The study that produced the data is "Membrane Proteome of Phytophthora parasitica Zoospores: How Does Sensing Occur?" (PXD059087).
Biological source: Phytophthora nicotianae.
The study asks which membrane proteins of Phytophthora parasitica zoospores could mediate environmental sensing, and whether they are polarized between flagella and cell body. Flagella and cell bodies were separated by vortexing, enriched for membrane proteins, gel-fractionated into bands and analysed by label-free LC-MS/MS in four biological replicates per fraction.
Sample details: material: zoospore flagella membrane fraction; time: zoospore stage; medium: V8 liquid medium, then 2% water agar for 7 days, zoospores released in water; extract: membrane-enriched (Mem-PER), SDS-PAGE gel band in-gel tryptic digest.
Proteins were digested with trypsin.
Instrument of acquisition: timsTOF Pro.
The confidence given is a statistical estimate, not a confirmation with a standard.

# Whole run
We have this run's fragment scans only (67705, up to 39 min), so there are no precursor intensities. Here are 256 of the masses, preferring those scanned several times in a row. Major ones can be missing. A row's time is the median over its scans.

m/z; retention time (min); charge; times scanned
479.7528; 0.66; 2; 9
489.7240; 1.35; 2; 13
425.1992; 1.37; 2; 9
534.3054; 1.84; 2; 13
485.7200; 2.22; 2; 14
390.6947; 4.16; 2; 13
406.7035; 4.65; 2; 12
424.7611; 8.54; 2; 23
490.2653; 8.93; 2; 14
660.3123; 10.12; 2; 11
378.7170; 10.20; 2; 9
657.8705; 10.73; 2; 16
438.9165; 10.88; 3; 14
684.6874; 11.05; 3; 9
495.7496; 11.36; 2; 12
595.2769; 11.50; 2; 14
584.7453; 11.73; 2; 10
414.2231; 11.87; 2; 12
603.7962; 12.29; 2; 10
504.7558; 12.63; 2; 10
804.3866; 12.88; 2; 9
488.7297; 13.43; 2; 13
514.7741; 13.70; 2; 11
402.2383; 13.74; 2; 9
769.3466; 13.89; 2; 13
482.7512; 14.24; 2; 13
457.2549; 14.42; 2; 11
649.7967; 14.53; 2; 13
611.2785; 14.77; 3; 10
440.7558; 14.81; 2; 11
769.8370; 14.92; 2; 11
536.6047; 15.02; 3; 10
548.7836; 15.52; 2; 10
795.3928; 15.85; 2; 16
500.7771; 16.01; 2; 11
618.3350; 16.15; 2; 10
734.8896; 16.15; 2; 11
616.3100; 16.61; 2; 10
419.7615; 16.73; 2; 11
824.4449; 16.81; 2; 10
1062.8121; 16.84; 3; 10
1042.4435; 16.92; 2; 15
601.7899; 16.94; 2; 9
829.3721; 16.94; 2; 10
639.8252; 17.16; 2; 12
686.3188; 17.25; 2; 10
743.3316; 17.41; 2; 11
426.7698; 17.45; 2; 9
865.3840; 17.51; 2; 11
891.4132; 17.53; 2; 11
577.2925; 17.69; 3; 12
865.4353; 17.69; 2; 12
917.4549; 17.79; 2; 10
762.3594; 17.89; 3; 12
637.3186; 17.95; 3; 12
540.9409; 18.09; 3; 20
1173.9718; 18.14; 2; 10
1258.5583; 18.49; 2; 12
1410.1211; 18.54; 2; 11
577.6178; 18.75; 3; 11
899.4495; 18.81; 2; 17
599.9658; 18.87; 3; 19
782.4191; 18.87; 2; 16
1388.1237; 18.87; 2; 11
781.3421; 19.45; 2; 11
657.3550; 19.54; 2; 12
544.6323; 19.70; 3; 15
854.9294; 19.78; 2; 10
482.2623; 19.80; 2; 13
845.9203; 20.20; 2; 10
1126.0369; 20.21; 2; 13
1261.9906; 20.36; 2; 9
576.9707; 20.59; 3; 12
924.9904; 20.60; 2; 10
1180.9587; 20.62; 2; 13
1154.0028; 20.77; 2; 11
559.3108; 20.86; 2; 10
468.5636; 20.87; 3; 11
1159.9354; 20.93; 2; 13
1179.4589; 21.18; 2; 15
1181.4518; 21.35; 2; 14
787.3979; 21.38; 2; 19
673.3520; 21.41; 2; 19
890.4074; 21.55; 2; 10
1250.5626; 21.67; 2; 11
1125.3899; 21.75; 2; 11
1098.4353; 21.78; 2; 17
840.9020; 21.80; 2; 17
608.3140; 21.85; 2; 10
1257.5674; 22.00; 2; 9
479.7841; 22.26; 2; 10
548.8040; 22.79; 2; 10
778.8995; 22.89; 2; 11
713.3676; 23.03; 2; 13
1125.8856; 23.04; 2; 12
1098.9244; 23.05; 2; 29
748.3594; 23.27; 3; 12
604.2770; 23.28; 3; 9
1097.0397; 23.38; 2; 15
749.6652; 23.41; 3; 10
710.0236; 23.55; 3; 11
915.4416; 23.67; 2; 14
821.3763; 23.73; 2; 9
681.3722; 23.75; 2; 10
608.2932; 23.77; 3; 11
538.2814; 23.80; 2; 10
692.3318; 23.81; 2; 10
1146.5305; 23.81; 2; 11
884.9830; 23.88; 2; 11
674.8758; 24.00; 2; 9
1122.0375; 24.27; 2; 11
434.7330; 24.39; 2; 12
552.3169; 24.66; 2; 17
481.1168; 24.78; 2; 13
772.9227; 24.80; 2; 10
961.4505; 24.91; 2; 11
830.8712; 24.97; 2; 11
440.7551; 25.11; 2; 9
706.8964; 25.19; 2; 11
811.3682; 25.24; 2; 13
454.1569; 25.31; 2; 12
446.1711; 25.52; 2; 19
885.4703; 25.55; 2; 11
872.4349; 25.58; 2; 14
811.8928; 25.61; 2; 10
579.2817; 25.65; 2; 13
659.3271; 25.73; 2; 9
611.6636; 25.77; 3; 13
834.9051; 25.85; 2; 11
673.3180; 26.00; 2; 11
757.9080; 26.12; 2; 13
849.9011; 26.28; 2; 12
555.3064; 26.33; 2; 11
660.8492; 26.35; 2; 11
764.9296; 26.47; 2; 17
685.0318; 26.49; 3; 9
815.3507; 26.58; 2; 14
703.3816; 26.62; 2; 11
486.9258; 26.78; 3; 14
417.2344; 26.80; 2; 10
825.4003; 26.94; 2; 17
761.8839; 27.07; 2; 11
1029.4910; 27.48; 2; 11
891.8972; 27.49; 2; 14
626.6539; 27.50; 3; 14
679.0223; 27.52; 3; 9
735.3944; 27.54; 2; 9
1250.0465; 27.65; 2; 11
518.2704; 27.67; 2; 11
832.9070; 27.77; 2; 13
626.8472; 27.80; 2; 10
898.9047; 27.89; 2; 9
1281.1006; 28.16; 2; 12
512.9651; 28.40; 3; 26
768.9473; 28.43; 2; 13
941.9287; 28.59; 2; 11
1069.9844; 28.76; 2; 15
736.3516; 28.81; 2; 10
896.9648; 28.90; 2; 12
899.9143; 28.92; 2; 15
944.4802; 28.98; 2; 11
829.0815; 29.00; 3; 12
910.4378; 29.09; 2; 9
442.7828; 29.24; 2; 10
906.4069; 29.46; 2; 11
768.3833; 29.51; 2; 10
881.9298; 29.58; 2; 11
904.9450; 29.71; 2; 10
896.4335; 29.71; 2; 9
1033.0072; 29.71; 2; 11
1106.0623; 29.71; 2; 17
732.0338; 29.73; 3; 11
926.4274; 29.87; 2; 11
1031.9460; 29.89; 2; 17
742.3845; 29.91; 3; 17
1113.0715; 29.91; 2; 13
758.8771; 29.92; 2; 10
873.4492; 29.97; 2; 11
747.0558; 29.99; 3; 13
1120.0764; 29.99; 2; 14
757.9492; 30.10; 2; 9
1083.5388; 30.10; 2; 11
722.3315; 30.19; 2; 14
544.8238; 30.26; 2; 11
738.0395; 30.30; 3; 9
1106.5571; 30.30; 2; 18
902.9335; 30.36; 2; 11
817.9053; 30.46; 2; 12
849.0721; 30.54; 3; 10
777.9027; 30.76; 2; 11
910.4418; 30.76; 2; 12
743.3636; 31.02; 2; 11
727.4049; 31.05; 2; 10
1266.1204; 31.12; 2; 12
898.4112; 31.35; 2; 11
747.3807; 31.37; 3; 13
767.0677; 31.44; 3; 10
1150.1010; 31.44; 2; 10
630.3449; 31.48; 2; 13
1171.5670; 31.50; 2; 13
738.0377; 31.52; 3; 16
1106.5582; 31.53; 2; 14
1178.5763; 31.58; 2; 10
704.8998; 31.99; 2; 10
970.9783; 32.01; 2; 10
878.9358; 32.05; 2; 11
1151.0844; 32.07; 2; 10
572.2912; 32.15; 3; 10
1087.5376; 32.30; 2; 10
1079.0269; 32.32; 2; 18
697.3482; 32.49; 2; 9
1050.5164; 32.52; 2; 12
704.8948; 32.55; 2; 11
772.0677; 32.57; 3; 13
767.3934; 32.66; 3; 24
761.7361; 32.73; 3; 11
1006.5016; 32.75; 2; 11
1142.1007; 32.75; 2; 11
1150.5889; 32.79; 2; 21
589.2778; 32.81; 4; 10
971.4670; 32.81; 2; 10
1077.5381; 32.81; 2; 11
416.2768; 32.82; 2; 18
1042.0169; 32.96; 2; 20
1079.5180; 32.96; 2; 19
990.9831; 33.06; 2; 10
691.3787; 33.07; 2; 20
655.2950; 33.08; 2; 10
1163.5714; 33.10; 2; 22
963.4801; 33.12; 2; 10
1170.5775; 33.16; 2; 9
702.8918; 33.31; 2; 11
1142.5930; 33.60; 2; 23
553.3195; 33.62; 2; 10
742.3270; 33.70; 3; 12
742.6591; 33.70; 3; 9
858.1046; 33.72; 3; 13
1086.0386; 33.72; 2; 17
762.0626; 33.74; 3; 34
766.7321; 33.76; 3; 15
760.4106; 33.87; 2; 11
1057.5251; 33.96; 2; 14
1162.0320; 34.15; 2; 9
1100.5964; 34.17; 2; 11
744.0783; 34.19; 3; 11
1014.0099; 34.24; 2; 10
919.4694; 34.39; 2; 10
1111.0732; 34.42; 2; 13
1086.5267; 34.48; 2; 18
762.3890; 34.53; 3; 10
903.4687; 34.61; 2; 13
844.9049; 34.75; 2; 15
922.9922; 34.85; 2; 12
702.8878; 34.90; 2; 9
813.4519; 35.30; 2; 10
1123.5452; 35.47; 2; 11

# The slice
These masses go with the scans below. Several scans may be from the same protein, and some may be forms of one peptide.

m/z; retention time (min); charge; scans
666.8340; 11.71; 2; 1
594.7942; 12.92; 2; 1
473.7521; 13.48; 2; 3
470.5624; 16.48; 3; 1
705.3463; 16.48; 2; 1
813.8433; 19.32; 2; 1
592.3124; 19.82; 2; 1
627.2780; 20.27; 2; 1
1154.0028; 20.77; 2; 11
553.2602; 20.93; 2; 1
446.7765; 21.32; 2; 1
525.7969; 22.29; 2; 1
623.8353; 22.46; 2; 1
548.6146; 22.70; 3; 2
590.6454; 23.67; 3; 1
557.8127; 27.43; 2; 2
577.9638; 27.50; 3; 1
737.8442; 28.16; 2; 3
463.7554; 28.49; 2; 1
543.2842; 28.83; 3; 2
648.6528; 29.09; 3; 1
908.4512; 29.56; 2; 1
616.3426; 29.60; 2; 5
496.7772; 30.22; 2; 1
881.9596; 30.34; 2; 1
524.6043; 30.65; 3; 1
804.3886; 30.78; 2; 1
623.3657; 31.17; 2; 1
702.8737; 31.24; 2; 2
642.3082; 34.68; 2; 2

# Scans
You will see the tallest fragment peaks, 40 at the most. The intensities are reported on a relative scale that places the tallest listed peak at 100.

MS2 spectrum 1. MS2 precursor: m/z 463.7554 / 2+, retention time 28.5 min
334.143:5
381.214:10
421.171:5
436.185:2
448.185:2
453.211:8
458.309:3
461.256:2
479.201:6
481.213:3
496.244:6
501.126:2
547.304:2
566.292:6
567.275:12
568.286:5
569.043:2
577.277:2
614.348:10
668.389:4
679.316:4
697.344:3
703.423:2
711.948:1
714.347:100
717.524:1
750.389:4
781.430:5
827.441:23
Peak annotations: 334.143 internal-FAD, 381.214 y3, 421.171 internal-ADFS, 496.244 y4, 567.275 y5, 714.347 y6, 827.441 y7
Best candidate: VLFADFSK, probability 99%
Source protein: Uncharacterized protein (L917_07008, W2LCP9)

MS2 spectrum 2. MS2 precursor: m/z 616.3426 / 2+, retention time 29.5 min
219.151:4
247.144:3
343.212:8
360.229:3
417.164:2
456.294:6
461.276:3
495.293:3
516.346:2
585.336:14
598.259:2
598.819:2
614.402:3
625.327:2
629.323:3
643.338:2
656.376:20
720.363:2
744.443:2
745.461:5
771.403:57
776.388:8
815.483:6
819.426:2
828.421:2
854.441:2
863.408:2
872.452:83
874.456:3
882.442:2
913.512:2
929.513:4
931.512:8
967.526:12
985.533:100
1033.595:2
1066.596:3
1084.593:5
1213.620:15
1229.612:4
Peak annotations: 219.151 a2, 247.144 b2, 343.212 y3, 360.229 b3, 417.164 internal-TDAE, 456.294 y4, 461.276 b4, 585.336 y5, 629.323 b6-18, 656.376 y6, 771.403 y7, 776.388 b7, 854.441 y8-18, 872.452 y8, 967.526 y9-18, 985.533 y9, 1066.596 y10-18, 1084.593 y10
Best candidate: FVLTDAELPAR, probability 99%
Source protein: Uncharacterized protein (L917_07008, W2LCP9)

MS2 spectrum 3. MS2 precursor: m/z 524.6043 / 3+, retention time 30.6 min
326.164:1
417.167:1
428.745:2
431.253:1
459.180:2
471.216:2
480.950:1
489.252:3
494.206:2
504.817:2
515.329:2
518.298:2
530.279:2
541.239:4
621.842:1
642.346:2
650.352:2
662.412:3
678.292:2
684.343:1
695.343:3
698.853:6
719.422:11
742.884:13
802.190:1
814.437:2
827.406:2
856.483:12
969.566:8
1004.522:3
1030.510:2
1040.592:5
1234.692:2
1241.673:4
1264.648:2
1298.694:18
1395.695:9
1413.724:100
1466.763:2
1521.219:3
Peak annotations: 428.745 y7^2, 515.329 y4, 698.853 y13-17^2, 719.422 y6, 742.884 y14^2, 856.483 y7, 969.566 y8, 1040.592 y9, 1241.673 y11, 1298.694 y12, 1395.695 y13-18, 1413.724 y13, 1466.763 y14-18
Best candidate: SAN[+0.9840]GSNALHGFLNLR, probability 70% or SANGSN[+0.9840]ALHGFLNLR, probability 25%
The fragments leave the site open.
Source protein: Uncharacterized protein (L917_07008, W2LCP9)

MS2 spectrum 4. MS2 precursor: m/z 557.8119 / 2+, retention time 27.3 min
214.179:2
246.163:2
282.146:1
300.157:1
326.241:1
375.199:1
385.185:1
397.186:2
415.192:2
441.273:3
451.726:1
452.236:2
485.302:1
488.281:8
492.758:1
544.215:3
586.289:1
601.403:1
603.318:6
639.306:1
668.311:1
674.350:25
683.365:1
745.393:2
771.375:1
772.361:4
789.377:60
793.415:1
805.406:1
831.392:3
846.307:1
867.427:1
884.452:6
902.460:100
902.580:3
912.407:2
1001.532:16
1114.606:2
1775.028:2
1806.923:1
Peak annotations: 300.157 internal-LDA, 326.241 b3, 375.199 y3, 441.273 b4, 451.726 y8^2, 488.281 y4, 492.758 y9-17^2, 586.289 y5-17, 603.318 y5, 674.350 y6, 771.375 y7-18, 772.361 y7-17, 789.377 y7, 884.452 y8-18, 902.460 y8, 1001.532 y9
Best candidate: LVLDADLEAR, probability 99%
Source protein: Uncharacterized protein (L917_07008, W2LCP9)

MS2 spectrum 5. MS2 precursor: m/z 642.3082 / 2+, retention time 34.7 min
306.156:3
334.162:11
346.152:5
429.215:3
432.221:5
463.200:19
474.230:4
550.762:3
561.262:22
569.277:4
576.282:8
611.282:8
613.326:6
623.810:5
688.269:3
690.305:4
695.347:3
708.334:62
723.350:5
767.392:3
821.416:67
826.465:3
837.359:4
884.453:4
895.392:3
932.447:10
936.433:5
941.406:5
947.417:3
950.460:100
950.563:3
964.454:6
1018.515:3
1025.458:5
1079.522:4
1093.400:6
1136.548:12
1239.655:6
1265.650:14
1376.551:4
Peak annotations: 306.156 a2, 346.152 y6-17^2, 429.215 internal-WEL, 432.221 y4, 463.200 b3, 561.262 y5, 576.282 b4, 708.334 y6, 723.350 b5, 821.416 y7, 932.447 y8-18, 950.460 y8, 1136.548 y9
Best candidate: FWELFEGEAR, probability 99%
Source protein: Uncharacterized protein (L917_07008, W2LCP9)

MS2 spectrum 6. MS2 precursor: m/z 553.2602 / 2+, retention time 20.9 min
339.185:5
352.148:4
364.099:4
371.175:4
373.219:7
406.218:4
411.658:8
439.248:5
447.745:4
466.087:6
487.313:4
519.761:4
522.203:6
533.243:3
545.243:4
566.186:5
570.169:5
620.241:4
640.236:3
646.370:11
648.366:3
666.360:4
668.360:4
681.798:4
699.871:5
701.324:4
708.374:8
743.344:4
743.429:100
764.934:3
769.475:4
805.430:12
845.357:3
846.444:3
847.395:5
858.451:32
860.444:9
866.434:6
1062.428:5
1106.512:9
Peak annotations: 371.175 internal-PLC[+57.0215], 646.370 y5, 743.429 y6, 858.451 y7
Best candidate: SC[+57.0215]DPLC[+57.0215]VVR, probability 60%
Source protein: Uncharacterized protein (L917_07008, W2LCP9), if the peptide is right

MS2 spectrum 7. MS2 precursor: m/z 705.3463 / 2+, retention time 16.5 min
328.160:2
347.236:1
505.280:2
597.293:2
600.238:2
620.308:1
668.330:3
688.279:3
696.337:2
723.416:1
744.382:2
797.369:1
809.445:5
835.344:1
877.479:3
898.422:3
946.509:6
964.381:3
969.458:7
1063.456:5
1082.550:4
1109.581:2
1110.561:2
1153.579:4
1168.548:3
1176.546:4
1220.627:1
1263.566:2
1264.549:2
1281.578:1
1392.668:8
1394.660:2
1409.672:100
Peak annotations: 347.236 y3, 668.330 y11-17^2, 688.279 b6, 696.337 precursor-18^2, 809.445 y7, 835.344 b7, 946.509 y8, 964.381 b8, 1063.456 b9, 1109.581 y9, 1176.546 b10, 1220.627 y10-18, 1263.566 b11
Best candidate: GNEYHSFEVISK, probability 99%
Source protein: Uncharacterized protein (L917_07008, W2LCP9)

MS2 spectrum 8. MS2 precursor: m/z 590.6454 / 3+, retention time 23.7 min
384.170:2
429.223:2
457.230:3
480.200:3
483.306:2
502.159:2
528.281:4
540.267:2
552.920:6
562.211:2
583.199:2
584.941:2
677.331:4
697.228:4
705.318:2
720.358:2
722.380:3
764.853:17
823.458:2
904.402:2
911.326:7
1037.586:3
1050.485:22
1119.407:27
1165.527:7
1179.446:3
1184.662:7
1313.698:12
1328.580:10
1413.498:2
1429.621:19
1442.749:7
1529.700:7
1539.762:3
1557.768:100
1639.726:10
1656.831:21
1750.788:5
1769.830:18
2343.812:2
Peak annotations: 457.230 b4, 823.458 y8, 1037.586 y10, 1184.662 y11, 1313.698 y12, 1442.749 y13, 1539.762 y14-18, 1557.768 y14, 1656.831 y15
Best candidate: LVDEEFITRPPGSGPR, probability 90%
Source protein: 6-phosphogluconolactonase (L914_20431, W2K2R3)

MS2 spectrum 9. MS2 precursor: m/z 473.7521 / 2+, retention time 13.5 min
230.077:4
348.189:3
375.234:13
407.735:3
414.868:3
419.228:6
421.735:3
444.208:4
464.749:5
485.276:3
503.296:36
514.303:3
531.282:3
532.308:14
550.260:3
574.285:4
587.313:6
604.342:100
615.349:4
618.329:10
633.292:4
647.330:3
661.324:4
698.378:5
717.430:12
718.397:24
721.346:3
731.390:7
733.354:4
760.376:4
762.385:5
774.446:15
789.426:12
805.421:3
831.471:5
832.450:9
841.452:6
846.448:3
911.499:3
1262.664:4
Peak annotations: 230.077 b3, 375.234 y3, 444.208 b5, 464.749 precursor-18^2, 485.276 y4-18, 503.296 y4, 587.313 y5-17, 604.342 y5, 717.430 y6, 774.446 y7, 831.471 y8
Best candidate: DGGLTQISR, probability 99%
Source protein: 6-phosphogluconolactonase (L914_20431, W2K2R3)

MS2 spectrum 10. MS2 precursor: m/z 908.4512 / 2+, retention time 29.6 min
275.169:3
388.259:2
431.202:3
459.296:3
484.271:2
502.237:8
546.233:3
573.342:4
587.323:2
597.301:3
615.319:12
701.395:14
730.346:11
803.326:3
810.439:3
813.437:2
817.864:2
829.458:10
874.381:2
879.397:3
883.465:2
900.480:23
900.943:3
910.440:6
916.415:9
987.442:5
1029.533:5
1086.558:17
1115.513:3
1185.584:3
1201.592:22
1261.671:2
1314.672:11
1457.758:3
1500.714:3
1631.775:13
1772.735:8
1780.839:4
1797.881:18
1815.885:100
Peak annotations: 275.169 y2, 388.259 y3, 431.202 b4, 459.296 y4, 502.237 b5, 573.342 y5, 587.323 a6, 597.301 b6-18, 615.319 b6, 701.395 y6, 730.346 b7, 829.458 y7, 883.465 y8-17, 900.480 y8, 916.415 b9, 987.442 b10, 1029.533 y9, 1086.558 y10, 1115.513 b11, 1201.592 y11, 1314.672 y12, 1500.714 y14, 1631.775 y15
Best candidate: ALMDALDGEAQQNALQK, probability 99%
Source protein: Uncharacterized protein (L917_07008, W2LCP9)

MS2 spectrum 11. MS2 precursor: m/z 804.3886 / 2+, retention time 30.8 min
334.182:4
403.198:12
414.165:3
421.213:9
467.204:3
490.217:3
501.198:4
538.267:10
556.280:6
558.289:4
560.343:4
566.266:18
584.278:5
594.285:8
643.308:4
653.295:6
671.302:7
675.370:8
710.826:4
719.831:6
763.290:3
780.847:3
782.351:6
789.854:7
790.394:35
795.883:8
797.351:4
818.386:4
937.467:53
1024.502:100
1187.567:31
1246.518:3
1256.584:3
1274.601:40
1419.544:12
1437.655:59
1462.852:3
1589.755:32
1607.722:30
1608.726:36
Peak annotations: 334.182 b3, 403.198 b4-18, 414.165 internal-YSY, 421.213 b4, 501.198 internal-YSYS, 556.280 a5, 560.343 y6, 566.266 b5-18, 584.278 b5, 594.285 y11^2, 643.308 a6, 653.295 b6-18, 671.302 b6, 675.370 y7, 710.826 y13-17^2, 790.394 y8, 795.883 precursor-17^2, 818.386 b7, 937.467 y9, 1024.502 y10, 1187.567 y11, 1256.584 y12-18, 1274.601 y12, 1437.655 y13
Best candidate: GIYSYSFDDATGALK, probability 99%
Source protein: 6-phosphogluconolactonase (L914_20431, W2K2R3)

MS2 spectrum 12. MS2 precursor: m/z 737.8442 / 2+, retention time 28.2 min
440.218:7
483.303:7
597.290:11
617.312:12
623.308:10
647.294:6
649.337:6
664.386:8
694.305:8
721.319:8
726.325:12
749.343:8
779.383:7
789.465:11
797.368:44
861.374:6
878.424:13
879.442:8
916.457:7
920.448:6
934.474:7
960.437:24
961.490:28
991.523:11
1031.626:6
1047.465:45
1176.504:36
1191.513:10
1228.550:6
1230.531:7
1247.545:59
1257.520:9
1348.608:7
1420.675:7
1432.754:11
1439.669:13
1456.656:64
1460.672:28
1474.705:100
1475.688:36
Peak annotations: 597.290 y5, 726.325 y6, 749.343 b7, 797.368 y7, 861.374 b8-17, 960.437 y8, 1047.465 y9, 1176.504 y10, 1230.531 y11-17, 1247.545 y11
Best candidate: NIAESYAEYMAGR, probability 99%
Source protein: Isovaleryl-CoA dehydrogenase (L915_20570, W2FNR9)

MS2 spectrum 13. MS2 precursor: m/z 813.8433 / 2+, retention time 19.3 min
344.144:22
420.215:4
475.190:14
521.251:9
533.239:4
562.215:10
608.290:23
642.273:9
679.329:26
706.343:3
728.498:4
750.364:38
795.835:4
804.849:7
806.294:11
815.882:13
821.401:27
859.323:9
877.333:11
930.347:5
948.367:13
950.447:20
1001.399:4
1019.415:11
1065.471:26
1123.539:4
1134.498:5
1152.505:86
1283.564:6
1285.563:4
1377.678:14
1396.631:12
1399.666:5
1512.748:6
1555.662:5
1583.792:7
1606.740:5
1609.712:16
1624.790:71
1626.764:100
Peak annotations: 344.144 b3, 420.215 y4, 475.190 b4, 521.251 y5, 533.239 y11^2, 562.215 b5, 608.290 y6, 642.273 y13^2, 679.329 y7, 750.364 y8, 804.849 precursor-18^2, 806.294 b7, 821.401 y9, 859.323 b8-18, 877.333 b8, 930.347 b9-18, 948.367 b9, 950.447 y10, 1001.399 b10-18, 1019.415 b10, 1065.471 y11, 1134.498 y12-18, 1152.505 y12, 1283.564 y13, 1396.631 y14
Best candidate: DDLMSDEAAASTADSK, probability 99%
Source protein: Uncharacterized protein (L917_07008, W2LCP9)

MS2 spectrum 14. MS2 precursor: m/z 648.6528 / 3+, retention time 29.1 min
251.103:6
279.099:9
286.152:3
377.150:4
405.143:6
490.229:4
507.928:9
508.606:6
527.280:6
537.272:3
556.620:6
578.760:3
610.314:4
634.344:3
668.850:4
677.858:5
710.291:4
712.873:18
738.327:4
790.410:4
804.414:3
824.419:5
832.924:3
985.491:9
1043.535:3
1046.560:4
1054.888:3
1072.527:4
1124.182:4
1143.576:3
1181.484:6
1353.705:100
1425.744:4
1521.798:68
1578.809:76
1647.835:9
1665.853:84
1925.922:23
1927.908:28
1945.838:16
Peak annotations: 251.103 a2, 279.099 b2, 405.143 b4-18, 668.850 y13-17^2, 712.873 y14^2, 824.419 y17-18^2, 985.491 y9, 1072.527 y10, 1143.576 y11, 1353.705 y13, 1521.798 y15, 1578.809 y16, 1647.835 y17-18, 1665.853 y17
Best candidate: DYSGPAPLASDIHISTN[+0.9840]GK, probability 65%
Source protein: 6-phosphogluconolactonase (L914_20431, W2K2R3), if the peptide is right

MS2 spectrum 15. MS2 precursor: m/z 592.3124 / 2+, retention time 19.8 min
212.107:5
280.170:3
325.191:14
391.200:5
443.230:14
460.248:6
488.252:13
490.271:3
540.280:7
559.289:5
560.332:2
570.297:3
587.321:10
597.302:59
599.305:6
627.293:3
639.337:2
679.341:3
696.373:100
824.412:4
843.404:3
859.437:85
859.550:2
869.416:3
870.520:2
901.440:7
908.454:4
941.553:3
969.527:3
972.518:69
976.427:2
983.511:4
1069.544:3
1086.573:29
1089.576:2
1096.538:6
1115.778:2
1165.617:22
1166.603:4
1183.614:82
Peak annotations: 212.107 b2, 325.191 b3, 391.200 internal-NLY, 488.252 b4, 490.271 internal-NLYV, 540.280 y4, 570.297 b5-17, 587.321 b5, 597.302 y5, 679.341 y6-17, 696.373 y6, 859.437 y7, 908.454 b8, 972.518 y8, 1069.544 y9-17, 1086.573 y9, 1183.614 precursor
Best candidate: PNLYVGTYTR, probability 99%
Source protein: 6-phosphogluconolactonase (L914_20431, W2K2R3)

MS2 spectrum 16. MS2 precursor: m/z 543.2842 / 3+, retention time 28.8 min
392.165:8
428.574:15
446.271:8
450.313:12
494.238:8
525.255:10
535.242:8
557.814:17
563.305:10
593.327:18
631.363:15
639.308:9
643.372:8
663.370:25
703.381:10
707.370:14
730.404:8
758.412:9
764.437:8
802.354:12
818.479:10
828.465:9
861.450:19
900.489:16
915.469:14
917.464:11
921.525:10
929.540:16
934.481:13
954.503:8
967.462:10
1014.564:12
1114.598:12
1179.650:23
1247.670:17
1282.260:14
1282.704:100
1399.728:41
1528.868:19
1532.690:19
Peak annotations: 557.814 y10^2, 563.305 y5, 593.327 y11^2, 707.370 y13^2, 900.489 y8, 1114.598 y10, 1282.704 y12
Best candidate: VDMPATLSIHLESSK, probability 90%
Source protein: Uncharacterized protein (L917_07008, W2LCP9)

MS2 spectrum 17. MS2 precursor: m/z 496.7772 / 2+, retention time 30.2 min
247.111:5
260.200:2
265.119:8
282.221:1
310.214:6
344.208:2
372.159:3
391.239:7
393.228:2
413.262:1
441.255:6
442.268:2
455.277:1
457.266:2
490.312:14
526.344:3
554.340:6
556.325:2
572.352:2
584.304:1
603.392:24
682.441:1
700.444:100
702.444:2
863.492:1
Peak annotations: 260.200 y2, 265.119 a2, 310.214 internal-PLV, 372.159 b3-18, 391.239 y3, 441.255 internal-PLVM, 490.312 y4, 554.340 internal-PLVML, 584.304 b5-18, 603.392 y5, 700.444 y6, 863.492 y7
Best candidate: EYPLVMLK, probability 99%
Source protein: Uncharacterized protein (L917_07008, W2LCP9)

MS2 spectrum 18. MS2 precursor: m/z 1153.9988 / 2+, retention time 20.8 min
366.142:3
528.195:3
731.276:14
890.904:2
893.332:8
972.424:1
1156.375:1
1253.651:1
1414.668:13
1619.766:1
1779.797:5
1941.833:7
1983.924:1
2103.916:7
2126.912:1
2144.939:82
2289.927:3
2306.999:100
Peak annotations: nothing assigned
Best candidate: no reliable match

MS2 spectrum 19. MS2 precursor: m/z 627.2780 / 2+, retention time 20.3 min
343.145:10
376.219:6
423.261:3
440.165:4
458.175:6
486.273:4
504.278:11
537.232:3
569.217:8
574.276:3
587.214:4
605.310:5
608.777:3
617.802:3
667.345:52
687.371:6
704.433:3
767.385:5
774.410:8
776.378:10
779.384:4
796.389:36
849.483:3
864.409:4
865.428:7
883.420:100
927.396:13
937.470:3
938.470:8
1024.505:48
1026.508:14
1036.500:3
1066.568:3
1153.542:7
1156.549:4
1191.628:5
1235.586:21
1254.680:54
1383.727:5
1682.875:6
Peak annotations: 376.219 y4, 440.165 b5-18, 458.175 b5, 486.273 y5-18, 504.278 y5, 587.214 b6, 667.345 y6, 796.389 y7, 883.420 y8, 1036.500 y10-17
Best candidate: C[+39.9949]GGISEYQSAAK, probability 35%
Source protein: Uncharacterized protein (L917_07008, W2LCP9), if the peptide is right

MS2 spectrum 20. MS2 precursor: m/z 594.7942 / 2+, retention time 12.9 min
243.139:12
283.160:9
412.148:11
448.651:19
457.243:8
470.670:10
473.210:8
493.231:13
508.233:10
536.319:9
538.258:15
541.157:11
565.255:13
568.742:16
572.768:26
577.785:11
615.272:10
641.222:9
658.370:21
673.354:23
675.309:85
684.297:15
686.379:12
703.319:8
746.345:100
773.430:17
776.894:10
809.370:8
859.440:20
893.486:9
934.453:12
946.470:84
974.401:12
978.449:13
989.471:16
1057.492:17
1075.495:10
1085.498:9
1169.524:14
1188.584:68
Peak annotations: 243.139 b2, 538.258 y10^2, 675.309 y6, 746.345 y7, 859.440 y8, 946.470 y9, 1057.492 y10-18, 1075.495 y10
Best candidate: LESLANDAAER, probability 99%
Source protein: Proline dehydrogenase (L914_01016, W2JUN6)

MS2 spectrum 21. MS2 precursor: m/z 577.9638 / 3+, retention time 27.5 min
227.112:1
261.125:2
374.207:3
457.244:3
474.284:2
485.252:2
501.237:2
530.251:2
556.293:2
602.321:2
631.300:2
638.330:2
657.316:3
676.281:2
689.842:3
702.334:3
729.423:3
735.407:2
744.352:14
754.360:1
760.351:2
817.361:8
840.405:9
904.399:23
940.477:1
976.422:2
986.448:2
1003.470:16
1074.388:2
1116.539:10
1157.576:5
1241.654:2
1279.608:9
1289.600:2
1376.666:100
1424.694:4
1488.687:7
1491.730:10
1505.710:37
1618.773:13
Peak annotations: 261.125 internal-PY, 374.207 internal-PYL, 530.251 y4, 631.300 y5, 702.334 y6, 729.423 b6, 744.352 y13-18^2, 817.361 y7, 904.399 y8, 986.448 y9-17, 1003.470 y9, 1116.539 y10, 1279.608 y11, 1376.666 y12, 1488.687 y13-17, 1505.710 y13, 1618.773 y14
Best candidate: LLEPYLVSDATM[+15.9949]AHR, probability 99%
Source protein: Uncharacterized protein (L917_07008, W2LCP9)

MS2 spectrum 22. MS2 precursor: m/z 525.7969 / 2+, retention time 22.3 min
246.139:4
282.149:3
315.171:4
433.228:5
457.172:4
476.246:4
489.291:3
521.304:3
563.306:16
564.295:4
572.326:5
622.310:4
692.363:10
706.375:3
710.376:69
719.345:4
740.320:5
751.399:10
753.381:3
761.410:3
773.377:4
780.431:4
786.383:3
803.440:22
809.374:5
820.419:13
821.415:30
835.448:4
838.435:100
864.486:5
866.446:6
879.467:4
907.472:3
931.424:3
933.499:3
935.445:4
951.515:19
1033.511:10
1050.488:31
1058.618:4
Peak annotations: 563.306 y5, 692.363 y6-18, 710.376 y6, 820.419 y7-18, 821.415 y7-17, 838.435 y7, 933.499 y8-18, 951.515 y8
Best candidate: VLQFTTDVK, probability 99%
Source protein: Uncharacterized protein (L917_07008, W2LCP9)

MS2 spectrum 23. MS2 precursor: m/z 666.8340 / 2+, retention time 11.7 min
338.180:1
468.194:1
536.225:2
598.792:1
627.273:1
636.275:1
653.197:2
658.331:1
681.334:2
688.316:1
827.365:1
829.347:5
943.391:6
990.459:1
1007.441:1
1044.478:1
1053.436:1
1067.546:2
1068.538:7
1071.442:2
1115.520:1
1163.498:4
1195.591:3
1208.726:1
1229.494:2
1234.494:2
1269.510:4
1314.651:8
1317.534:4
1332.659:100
Peak annotations: 1044.478 b9, 1067.546 y10, 1115.520 b10, 1195.591 y11, 1332.659 precursor
Best candidate: HQDSFQSITAAK, probability 90%
Source protein: Uncharacterized protein (L917_07008, W2LCP9)

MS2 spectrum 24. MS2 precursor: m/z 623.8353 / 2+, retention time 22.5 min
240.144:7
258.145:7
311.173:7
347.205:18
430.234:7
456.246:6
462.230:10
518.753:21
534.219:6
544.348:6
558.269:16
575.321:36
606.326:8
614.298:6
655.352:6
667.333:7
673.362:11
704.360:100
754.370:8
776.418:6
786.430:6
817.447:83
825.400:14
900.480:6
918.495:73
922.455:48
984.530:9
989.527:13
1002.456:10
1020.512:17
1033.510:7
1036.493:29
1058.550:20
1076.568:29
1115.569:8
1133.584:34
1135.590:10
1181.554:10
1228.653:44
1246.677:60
Peak annotations: 258.145 b3, 311.173 b4-18, 347.205 y3, 430.234 b5, 462.230 y4, 575.321 y5, 704.360 y6, 817.447 y7, 900.480 b9, 918.495 y8, 989.527 y9, 1058.550 y10-18, 1076.568 y10, 1115.569 y11-18, 1133.584 y11, 1246.677 precursor
Best candidate: LGSATLEIDATR, probability 99%
Source protein: Uncharacterized protein (L917_07008, W2LCP9)
Apparently also in the isolation window: LVNPASYDEIK [z=2] - 667.333 y5, 754.370 y6, 825.400 y7, 922.455 y8, 1036.493 y9

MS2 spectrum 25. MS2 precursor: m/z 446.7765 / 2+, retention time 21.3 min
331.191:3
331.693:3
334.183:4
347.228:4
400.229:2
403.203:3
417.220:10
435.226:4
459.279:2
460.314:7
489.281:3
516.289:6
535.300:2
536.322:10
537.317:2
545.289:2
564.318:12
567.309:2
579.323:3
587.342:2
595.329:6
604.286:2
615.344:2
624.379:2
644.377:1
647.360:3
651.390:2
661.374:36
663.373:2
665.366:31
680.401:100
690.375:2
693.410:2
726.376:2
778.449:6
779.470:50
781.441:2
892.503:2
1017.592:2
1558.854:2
Peak annotations: 331.693 y6-18^2, 347.228 y3, 435.226 internal-GYIT, 460.314 y4, 663.373 y6-17, 680.401 y6, 779.470 y7
Best candidate: LVGYITVK, probability 60%
Source protein: Uncharacterized protein (L917_07008, W2LCP9), if the peptide is right

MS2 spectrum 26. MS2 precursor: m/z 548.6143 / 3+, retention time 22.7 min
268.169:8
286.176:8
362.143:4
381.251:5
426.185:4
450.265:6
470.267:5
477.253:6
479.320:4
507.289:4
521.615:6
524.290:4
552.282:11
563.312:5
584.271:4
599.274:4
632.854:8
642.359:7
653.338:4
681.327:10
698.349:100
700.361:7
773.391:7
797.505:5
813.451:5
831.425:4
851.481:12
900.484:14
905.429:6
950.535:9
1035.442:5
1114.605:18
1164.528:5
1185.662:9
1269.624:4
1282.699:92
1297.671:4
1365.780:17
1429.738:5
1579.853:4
Against scan 16, this peptide measures about 15.99 Da heavier. Recurring here: scan 16's y5, y8, y10 and y12.
Peak annotations: 268.169 internal-ATL-18, 286.176 internal-ATL, 362.143 b3, 470.267 internal-PATLS, 477.253 y13^3, 507.289 y9^2, 563.312 y5, 632.854 y12-18^2, 653.338 b12-18^2, 700.361 y6, 813.451 y7, 900.484 y8, 1114.605 y10, 1185.662 y11, 1282.699 y12, 1429.738 y13
Best candidate: VDM[+15.9949]PATLSIHLESSK, probability 99%
Source protein: Uncharacterized protein (L917_07008, W2LCP9)

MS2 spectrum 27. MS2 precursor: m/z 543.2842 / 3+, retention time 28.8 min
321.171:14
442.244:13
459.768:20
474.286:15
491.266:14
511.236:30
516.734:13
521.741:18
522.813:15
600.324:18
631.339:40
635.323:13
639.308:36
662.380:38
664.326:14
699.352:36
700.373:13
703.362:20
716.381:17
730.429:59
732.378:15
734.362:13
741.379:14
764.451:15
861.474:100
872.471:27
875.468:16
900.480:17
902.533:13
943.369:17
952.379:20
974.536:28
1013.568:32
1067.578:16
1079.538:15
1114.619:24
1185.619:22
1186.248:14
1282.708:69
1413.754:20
Same precursor as scan 16 and at about the same time. Shared peaks include scan 16's y8, y10 and y12.
Peak annotations: 321.171 y3, 700.373 y6, 732.378 b14-18^2, 741.379 b14^2, 900.480 y8, 1013.568 y9, 1114.619 y10, 1282.708 y12, 1413.754 y13
Best candidate: VDMPATLSIHLESSK, probability 99%
Source protein: Uncharacterized protein (L917_07008, W2LCP9)

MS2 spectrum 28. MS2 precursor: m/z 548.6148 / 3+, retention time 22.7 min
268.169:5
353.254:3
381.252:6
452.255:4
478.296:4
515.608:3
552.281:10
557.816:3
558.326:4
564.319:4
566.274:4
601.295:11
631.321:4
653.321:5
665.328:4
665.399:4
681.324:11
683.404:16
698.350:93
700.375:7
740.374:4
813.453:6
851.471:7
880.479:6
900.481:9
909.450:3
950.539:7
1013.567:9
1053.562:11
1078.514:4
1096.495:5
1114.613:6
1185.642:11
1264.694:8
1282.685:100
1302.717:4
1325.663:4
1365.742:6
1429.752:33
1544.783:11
Same precursor as scan 26 and at about the same time. Shared peaks include that scan's y6, y7, y8, y10, y11, y12 and y13.
Peak annotations: 557.816 y10^2, 653.321 b12-18^2, 700.375 y6, 740.374 b14-18^2, 813.453 y7, 880.479 b9-64, 900.481 y8, 1013.567 y9, 1114.613 y10, 1185.642 y11, 1264.694 y12-18, 1282.685 y12, 1365.742 y13-64, 1429.752 y13, 1544.783 y14
Best candidate: VDM[+15.9949]PATLSIHLESSK, probability 99%
Source protein: Uncharacterized protein (L917_07008, W2LCP9)

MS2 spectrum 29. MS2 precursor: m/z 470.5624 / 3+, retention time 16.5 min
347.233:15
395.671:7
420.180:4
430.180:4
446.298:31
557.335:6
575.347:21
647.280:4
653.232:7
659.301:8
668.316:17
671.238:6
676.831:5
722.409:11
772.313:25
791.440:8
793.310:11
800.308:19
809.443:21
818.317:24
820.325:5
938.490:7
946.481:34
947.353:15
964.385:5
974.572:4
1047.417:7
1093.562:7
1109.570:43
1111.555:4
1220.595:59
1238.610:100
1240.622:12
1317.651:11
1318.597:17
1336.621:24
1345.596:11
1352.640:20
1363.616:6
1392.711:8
Same neutral mass as scan 7, at another charge and at about the same time. The peaks in common include scan 7's b8, y3, y7 and y9.
Peak annotations: 347.233 y3, 446.298 y4, 557.335 y5-18, 575.347 y5, 668.316 y11-17^2, 671.238 b6-17, 676.831 y11^2, 722.409 y6, 791.440 y7-18, 809.443 y7, 818.317 b7-17, 947.353 b8-17, 964.385 b8, 1109.570 y9, 1220.595 y10-18, 1238.610 y10, 1352.640 y11
Best candidate: GNEYHSFEVISK, probability 99%
Source protein: Uncharacterized protein (L917_07008, W2LCP9)

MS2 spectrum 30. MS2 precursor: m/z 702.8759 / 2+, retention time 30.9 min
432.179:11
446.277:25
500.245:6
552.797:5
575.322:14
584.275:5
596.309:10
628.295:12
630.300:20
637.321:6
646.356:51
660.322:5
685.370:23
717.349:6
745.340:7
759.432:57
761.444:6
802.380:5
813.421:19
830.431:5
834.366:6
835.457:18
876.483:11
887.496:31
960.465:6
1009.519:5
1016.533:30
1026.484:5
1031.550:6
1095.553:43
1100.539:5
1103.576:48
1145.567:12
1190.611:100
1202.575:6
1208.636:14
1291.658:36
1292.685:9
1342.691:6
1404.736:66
Peak annotations: 446.277 y3, 500.245 b5-18, 575.322 y4, 628.295 b6-18, 637.321 y11-18^2, 646.356 y5, 759.432 y6, 830.431 b8, 887.496 y7, 1016.533 y8, 1103.576 y9, 1145.567 b10, 1190.611 y10, 1291.658 y11, 1404.736 precursor
Best candidate: ITSSEQLAEWIK, probability 99%
Source protein: Uncharacterized protein (L917_07008, W2LCP9)

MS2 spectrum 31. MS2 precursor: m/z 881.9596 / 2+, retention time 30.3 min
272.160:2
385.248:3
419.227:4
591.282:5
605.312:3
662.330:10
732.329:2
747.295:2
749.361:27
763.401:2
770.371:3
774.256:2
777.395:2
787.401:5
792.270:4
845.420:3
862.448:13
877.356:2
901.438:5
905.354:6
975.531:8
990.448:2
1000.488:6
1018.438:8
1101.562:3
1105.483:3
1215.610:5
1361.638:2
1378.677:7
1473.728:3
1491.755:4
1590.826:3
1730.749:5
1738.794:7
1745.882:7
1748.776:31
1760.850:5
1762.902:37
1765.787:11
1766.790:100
Peak annotations: 272.160 b3, 385.248 b4, 591.282 y4, 763.401 b7, 770.371 y6-17, 787.401 y6, 901.438 y7, 1101.562 y9, 1215.610 y10, 1361.638 y11-17, 1378.677 y11, 1473.728 y12-18, 1491.755 y12, 1590.826 y13, 1762.902 precursor
Best candidate: TAVIYNTVNPVWEEK, probability 90%
Source protein: Uncharacterized protein (L917_07008, W2LCP9)

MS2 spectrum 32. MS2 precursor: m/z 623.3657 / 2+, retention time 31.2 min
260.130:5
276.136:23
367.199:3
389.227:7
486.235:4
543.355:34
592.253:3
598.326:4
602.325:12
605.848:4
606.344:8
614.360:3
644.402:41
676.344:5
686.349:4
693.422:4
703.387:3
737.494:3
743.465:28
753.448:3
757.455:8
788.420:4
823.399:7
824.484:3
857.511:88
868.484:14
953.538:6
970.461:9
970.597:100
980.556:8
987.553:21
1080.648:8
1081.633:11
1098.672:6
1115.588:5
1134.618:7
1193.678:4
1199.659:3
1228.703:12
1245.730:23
Peak annotations: 276.136 b2, 389.227 b3, 486.235 b4-17, 543.355 y5, 602.325 b5, 614.360 precursor-18^2, 644.402 y6, 686.349 b6-17, 703.387 b6, 743.465 y7, 857.511 y8, 970.597 y9, 1080.648 y10-18, 1081.633 y10-17, 1098.672 y10, 1245.730 precursor
Best candidate: FQINVTPSVLK, probability 99%
Source protein: Uncharacterized protein (L917_07008, W2LCP9)

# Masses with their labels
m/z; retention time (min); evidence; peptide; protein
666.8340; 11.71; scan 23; HQDSFQSITAAK; Uncharacterized protein (W2LCP9)
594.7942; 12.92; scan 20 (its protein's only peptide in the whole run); LESLANDAAER; Proline dehydrogenase (W2JUN6) (rests on one peptide)
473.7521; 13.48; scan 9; DGGLTQISR; 6-phosphogluconolactonase (W2K2R3)
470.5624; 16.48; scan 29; GNEYHSFEVISK; Uncharacterized protein (W2LCP9)
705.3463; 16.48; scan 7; GNEYHSFEVISK; Uncharacterized protein (W2LCP9)
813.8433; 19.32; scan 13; DDLMSDEAAASTADSK; Uncharacterized protein (W2LCP9)
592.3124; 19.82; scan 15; PNLYVGTYTR; 6-phosphogluconolactonase (W2K2R3)
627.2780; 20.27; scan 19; C[+39.9949]GGISEYQSAAK (only a guess); Uncharacterized protein (W2LCP9), if the peptide is right
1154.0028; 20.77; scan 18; unassigned; -
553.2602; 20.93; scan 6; SC[+57.0215]DPLC[+57.0215]VVR (uncertain); Uncharacterized protein (W2LCP9), if the peptide is right
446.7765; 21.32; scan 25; LVGYITVK (uncertain); Uncharacterized protein (W2LCP9), if the peptide is right
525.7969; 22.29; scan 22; VLQFTTDVK; Uncharacterized protein (W2LCP9)
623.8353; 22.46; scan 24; LGSATLEIDATR; Uncharacterized protein (W2LCP9)
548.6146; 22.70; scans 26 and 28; VDM[+15.9949]PATLSIHLESSK; Uncharacterized protein (W2LCP9)
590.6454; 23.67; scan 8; LVDEEFITRPPGSGPR; 6-phosphogluconolactonase (W2K2R3)
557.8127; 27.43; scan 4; LVLDADLEAR; Uncharacterized protein (W2LCP9)
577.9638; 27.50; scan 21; LLEPYLVSDATM[+15.9949]AHR; Uncharacterized protein (W2LCP9)
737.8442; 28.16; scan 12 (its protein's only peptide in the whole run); NIAESYAEYMAGR; Isovaleryl-CoA dehydrogenase (W2FNR9) (rests on one peptide)
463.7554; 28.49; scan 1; VLFADFSK; Uncharacterized protein (W2LCP9)
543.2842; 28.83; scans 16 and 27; VDMPATLSIHLESSK; Uncharacterized protein (W2LCP9)
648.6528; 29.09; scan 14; DYSGPAPLASDIHISTN[+0.9840]GK (uncertain); 6-phosphogluconolactonase (W2K2R3), if the peptide is right
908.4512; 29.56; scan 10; ALMDALDGEAQQNALQK; Uncharacterized protein (W2LCP9)
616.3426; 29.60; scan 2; FVLTDAELPAR; Uncharacterized protein (W2LCP9)
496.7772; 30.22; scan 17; EYPLVMLK; Uncharacterized protein (W2LCP9)
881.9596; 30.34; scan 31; TAVIYNTVNPVWEEK; Uncharacterized protein (W2LCP9)
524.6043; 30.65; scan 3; SAN[+0.9840]GSNALHGFLNLR (site uncertain); Uncharacterized protein (W2LCP9)
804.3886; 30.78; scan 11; GIYSYSFDDATGALK; 6-phosphogluconolactonase (W2K2R3)
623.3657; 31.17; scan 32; FQINVTPSVLK; Uncharacterized protein (W2LCP9)
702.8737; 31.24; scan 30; ITSSEQLAEWIK; Uncharacterized protein (W2LCP9)
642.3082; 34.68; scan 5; FWELFEGEAR; Uncharacterized protein (W2LCP9)

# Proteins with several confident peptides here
- Scans 1, 2, 3, 4, 5, 7, 10, 13, 16, 17, 21, 22, 23, 24, 26, 27, 28, 29, 30, 31 and 32: 17 peptides of Uncharacterized protein (L917_07008, W2LCP9). These scans cover residues 589-596, 747-761, 946-988, 994-1005, 1013-1022, 1128-1136, 1142-1152, 1245-1255, 1259-1287, 2174-2183, 2212-2226, 2570-2584, 2660-2667 and 2791-2802 of its 2873 residues. Scans 6, 19 and 25 may belong here too.
- Scans 8, 9, 11 and 15: 4 peptides of 6-phosphogluconolactonase (L914_20431, W2K2R3). These scans cover residues 22-31, 42-56, 107-115 and 213-228 of its 380 residues. Scan 14 may belong here too.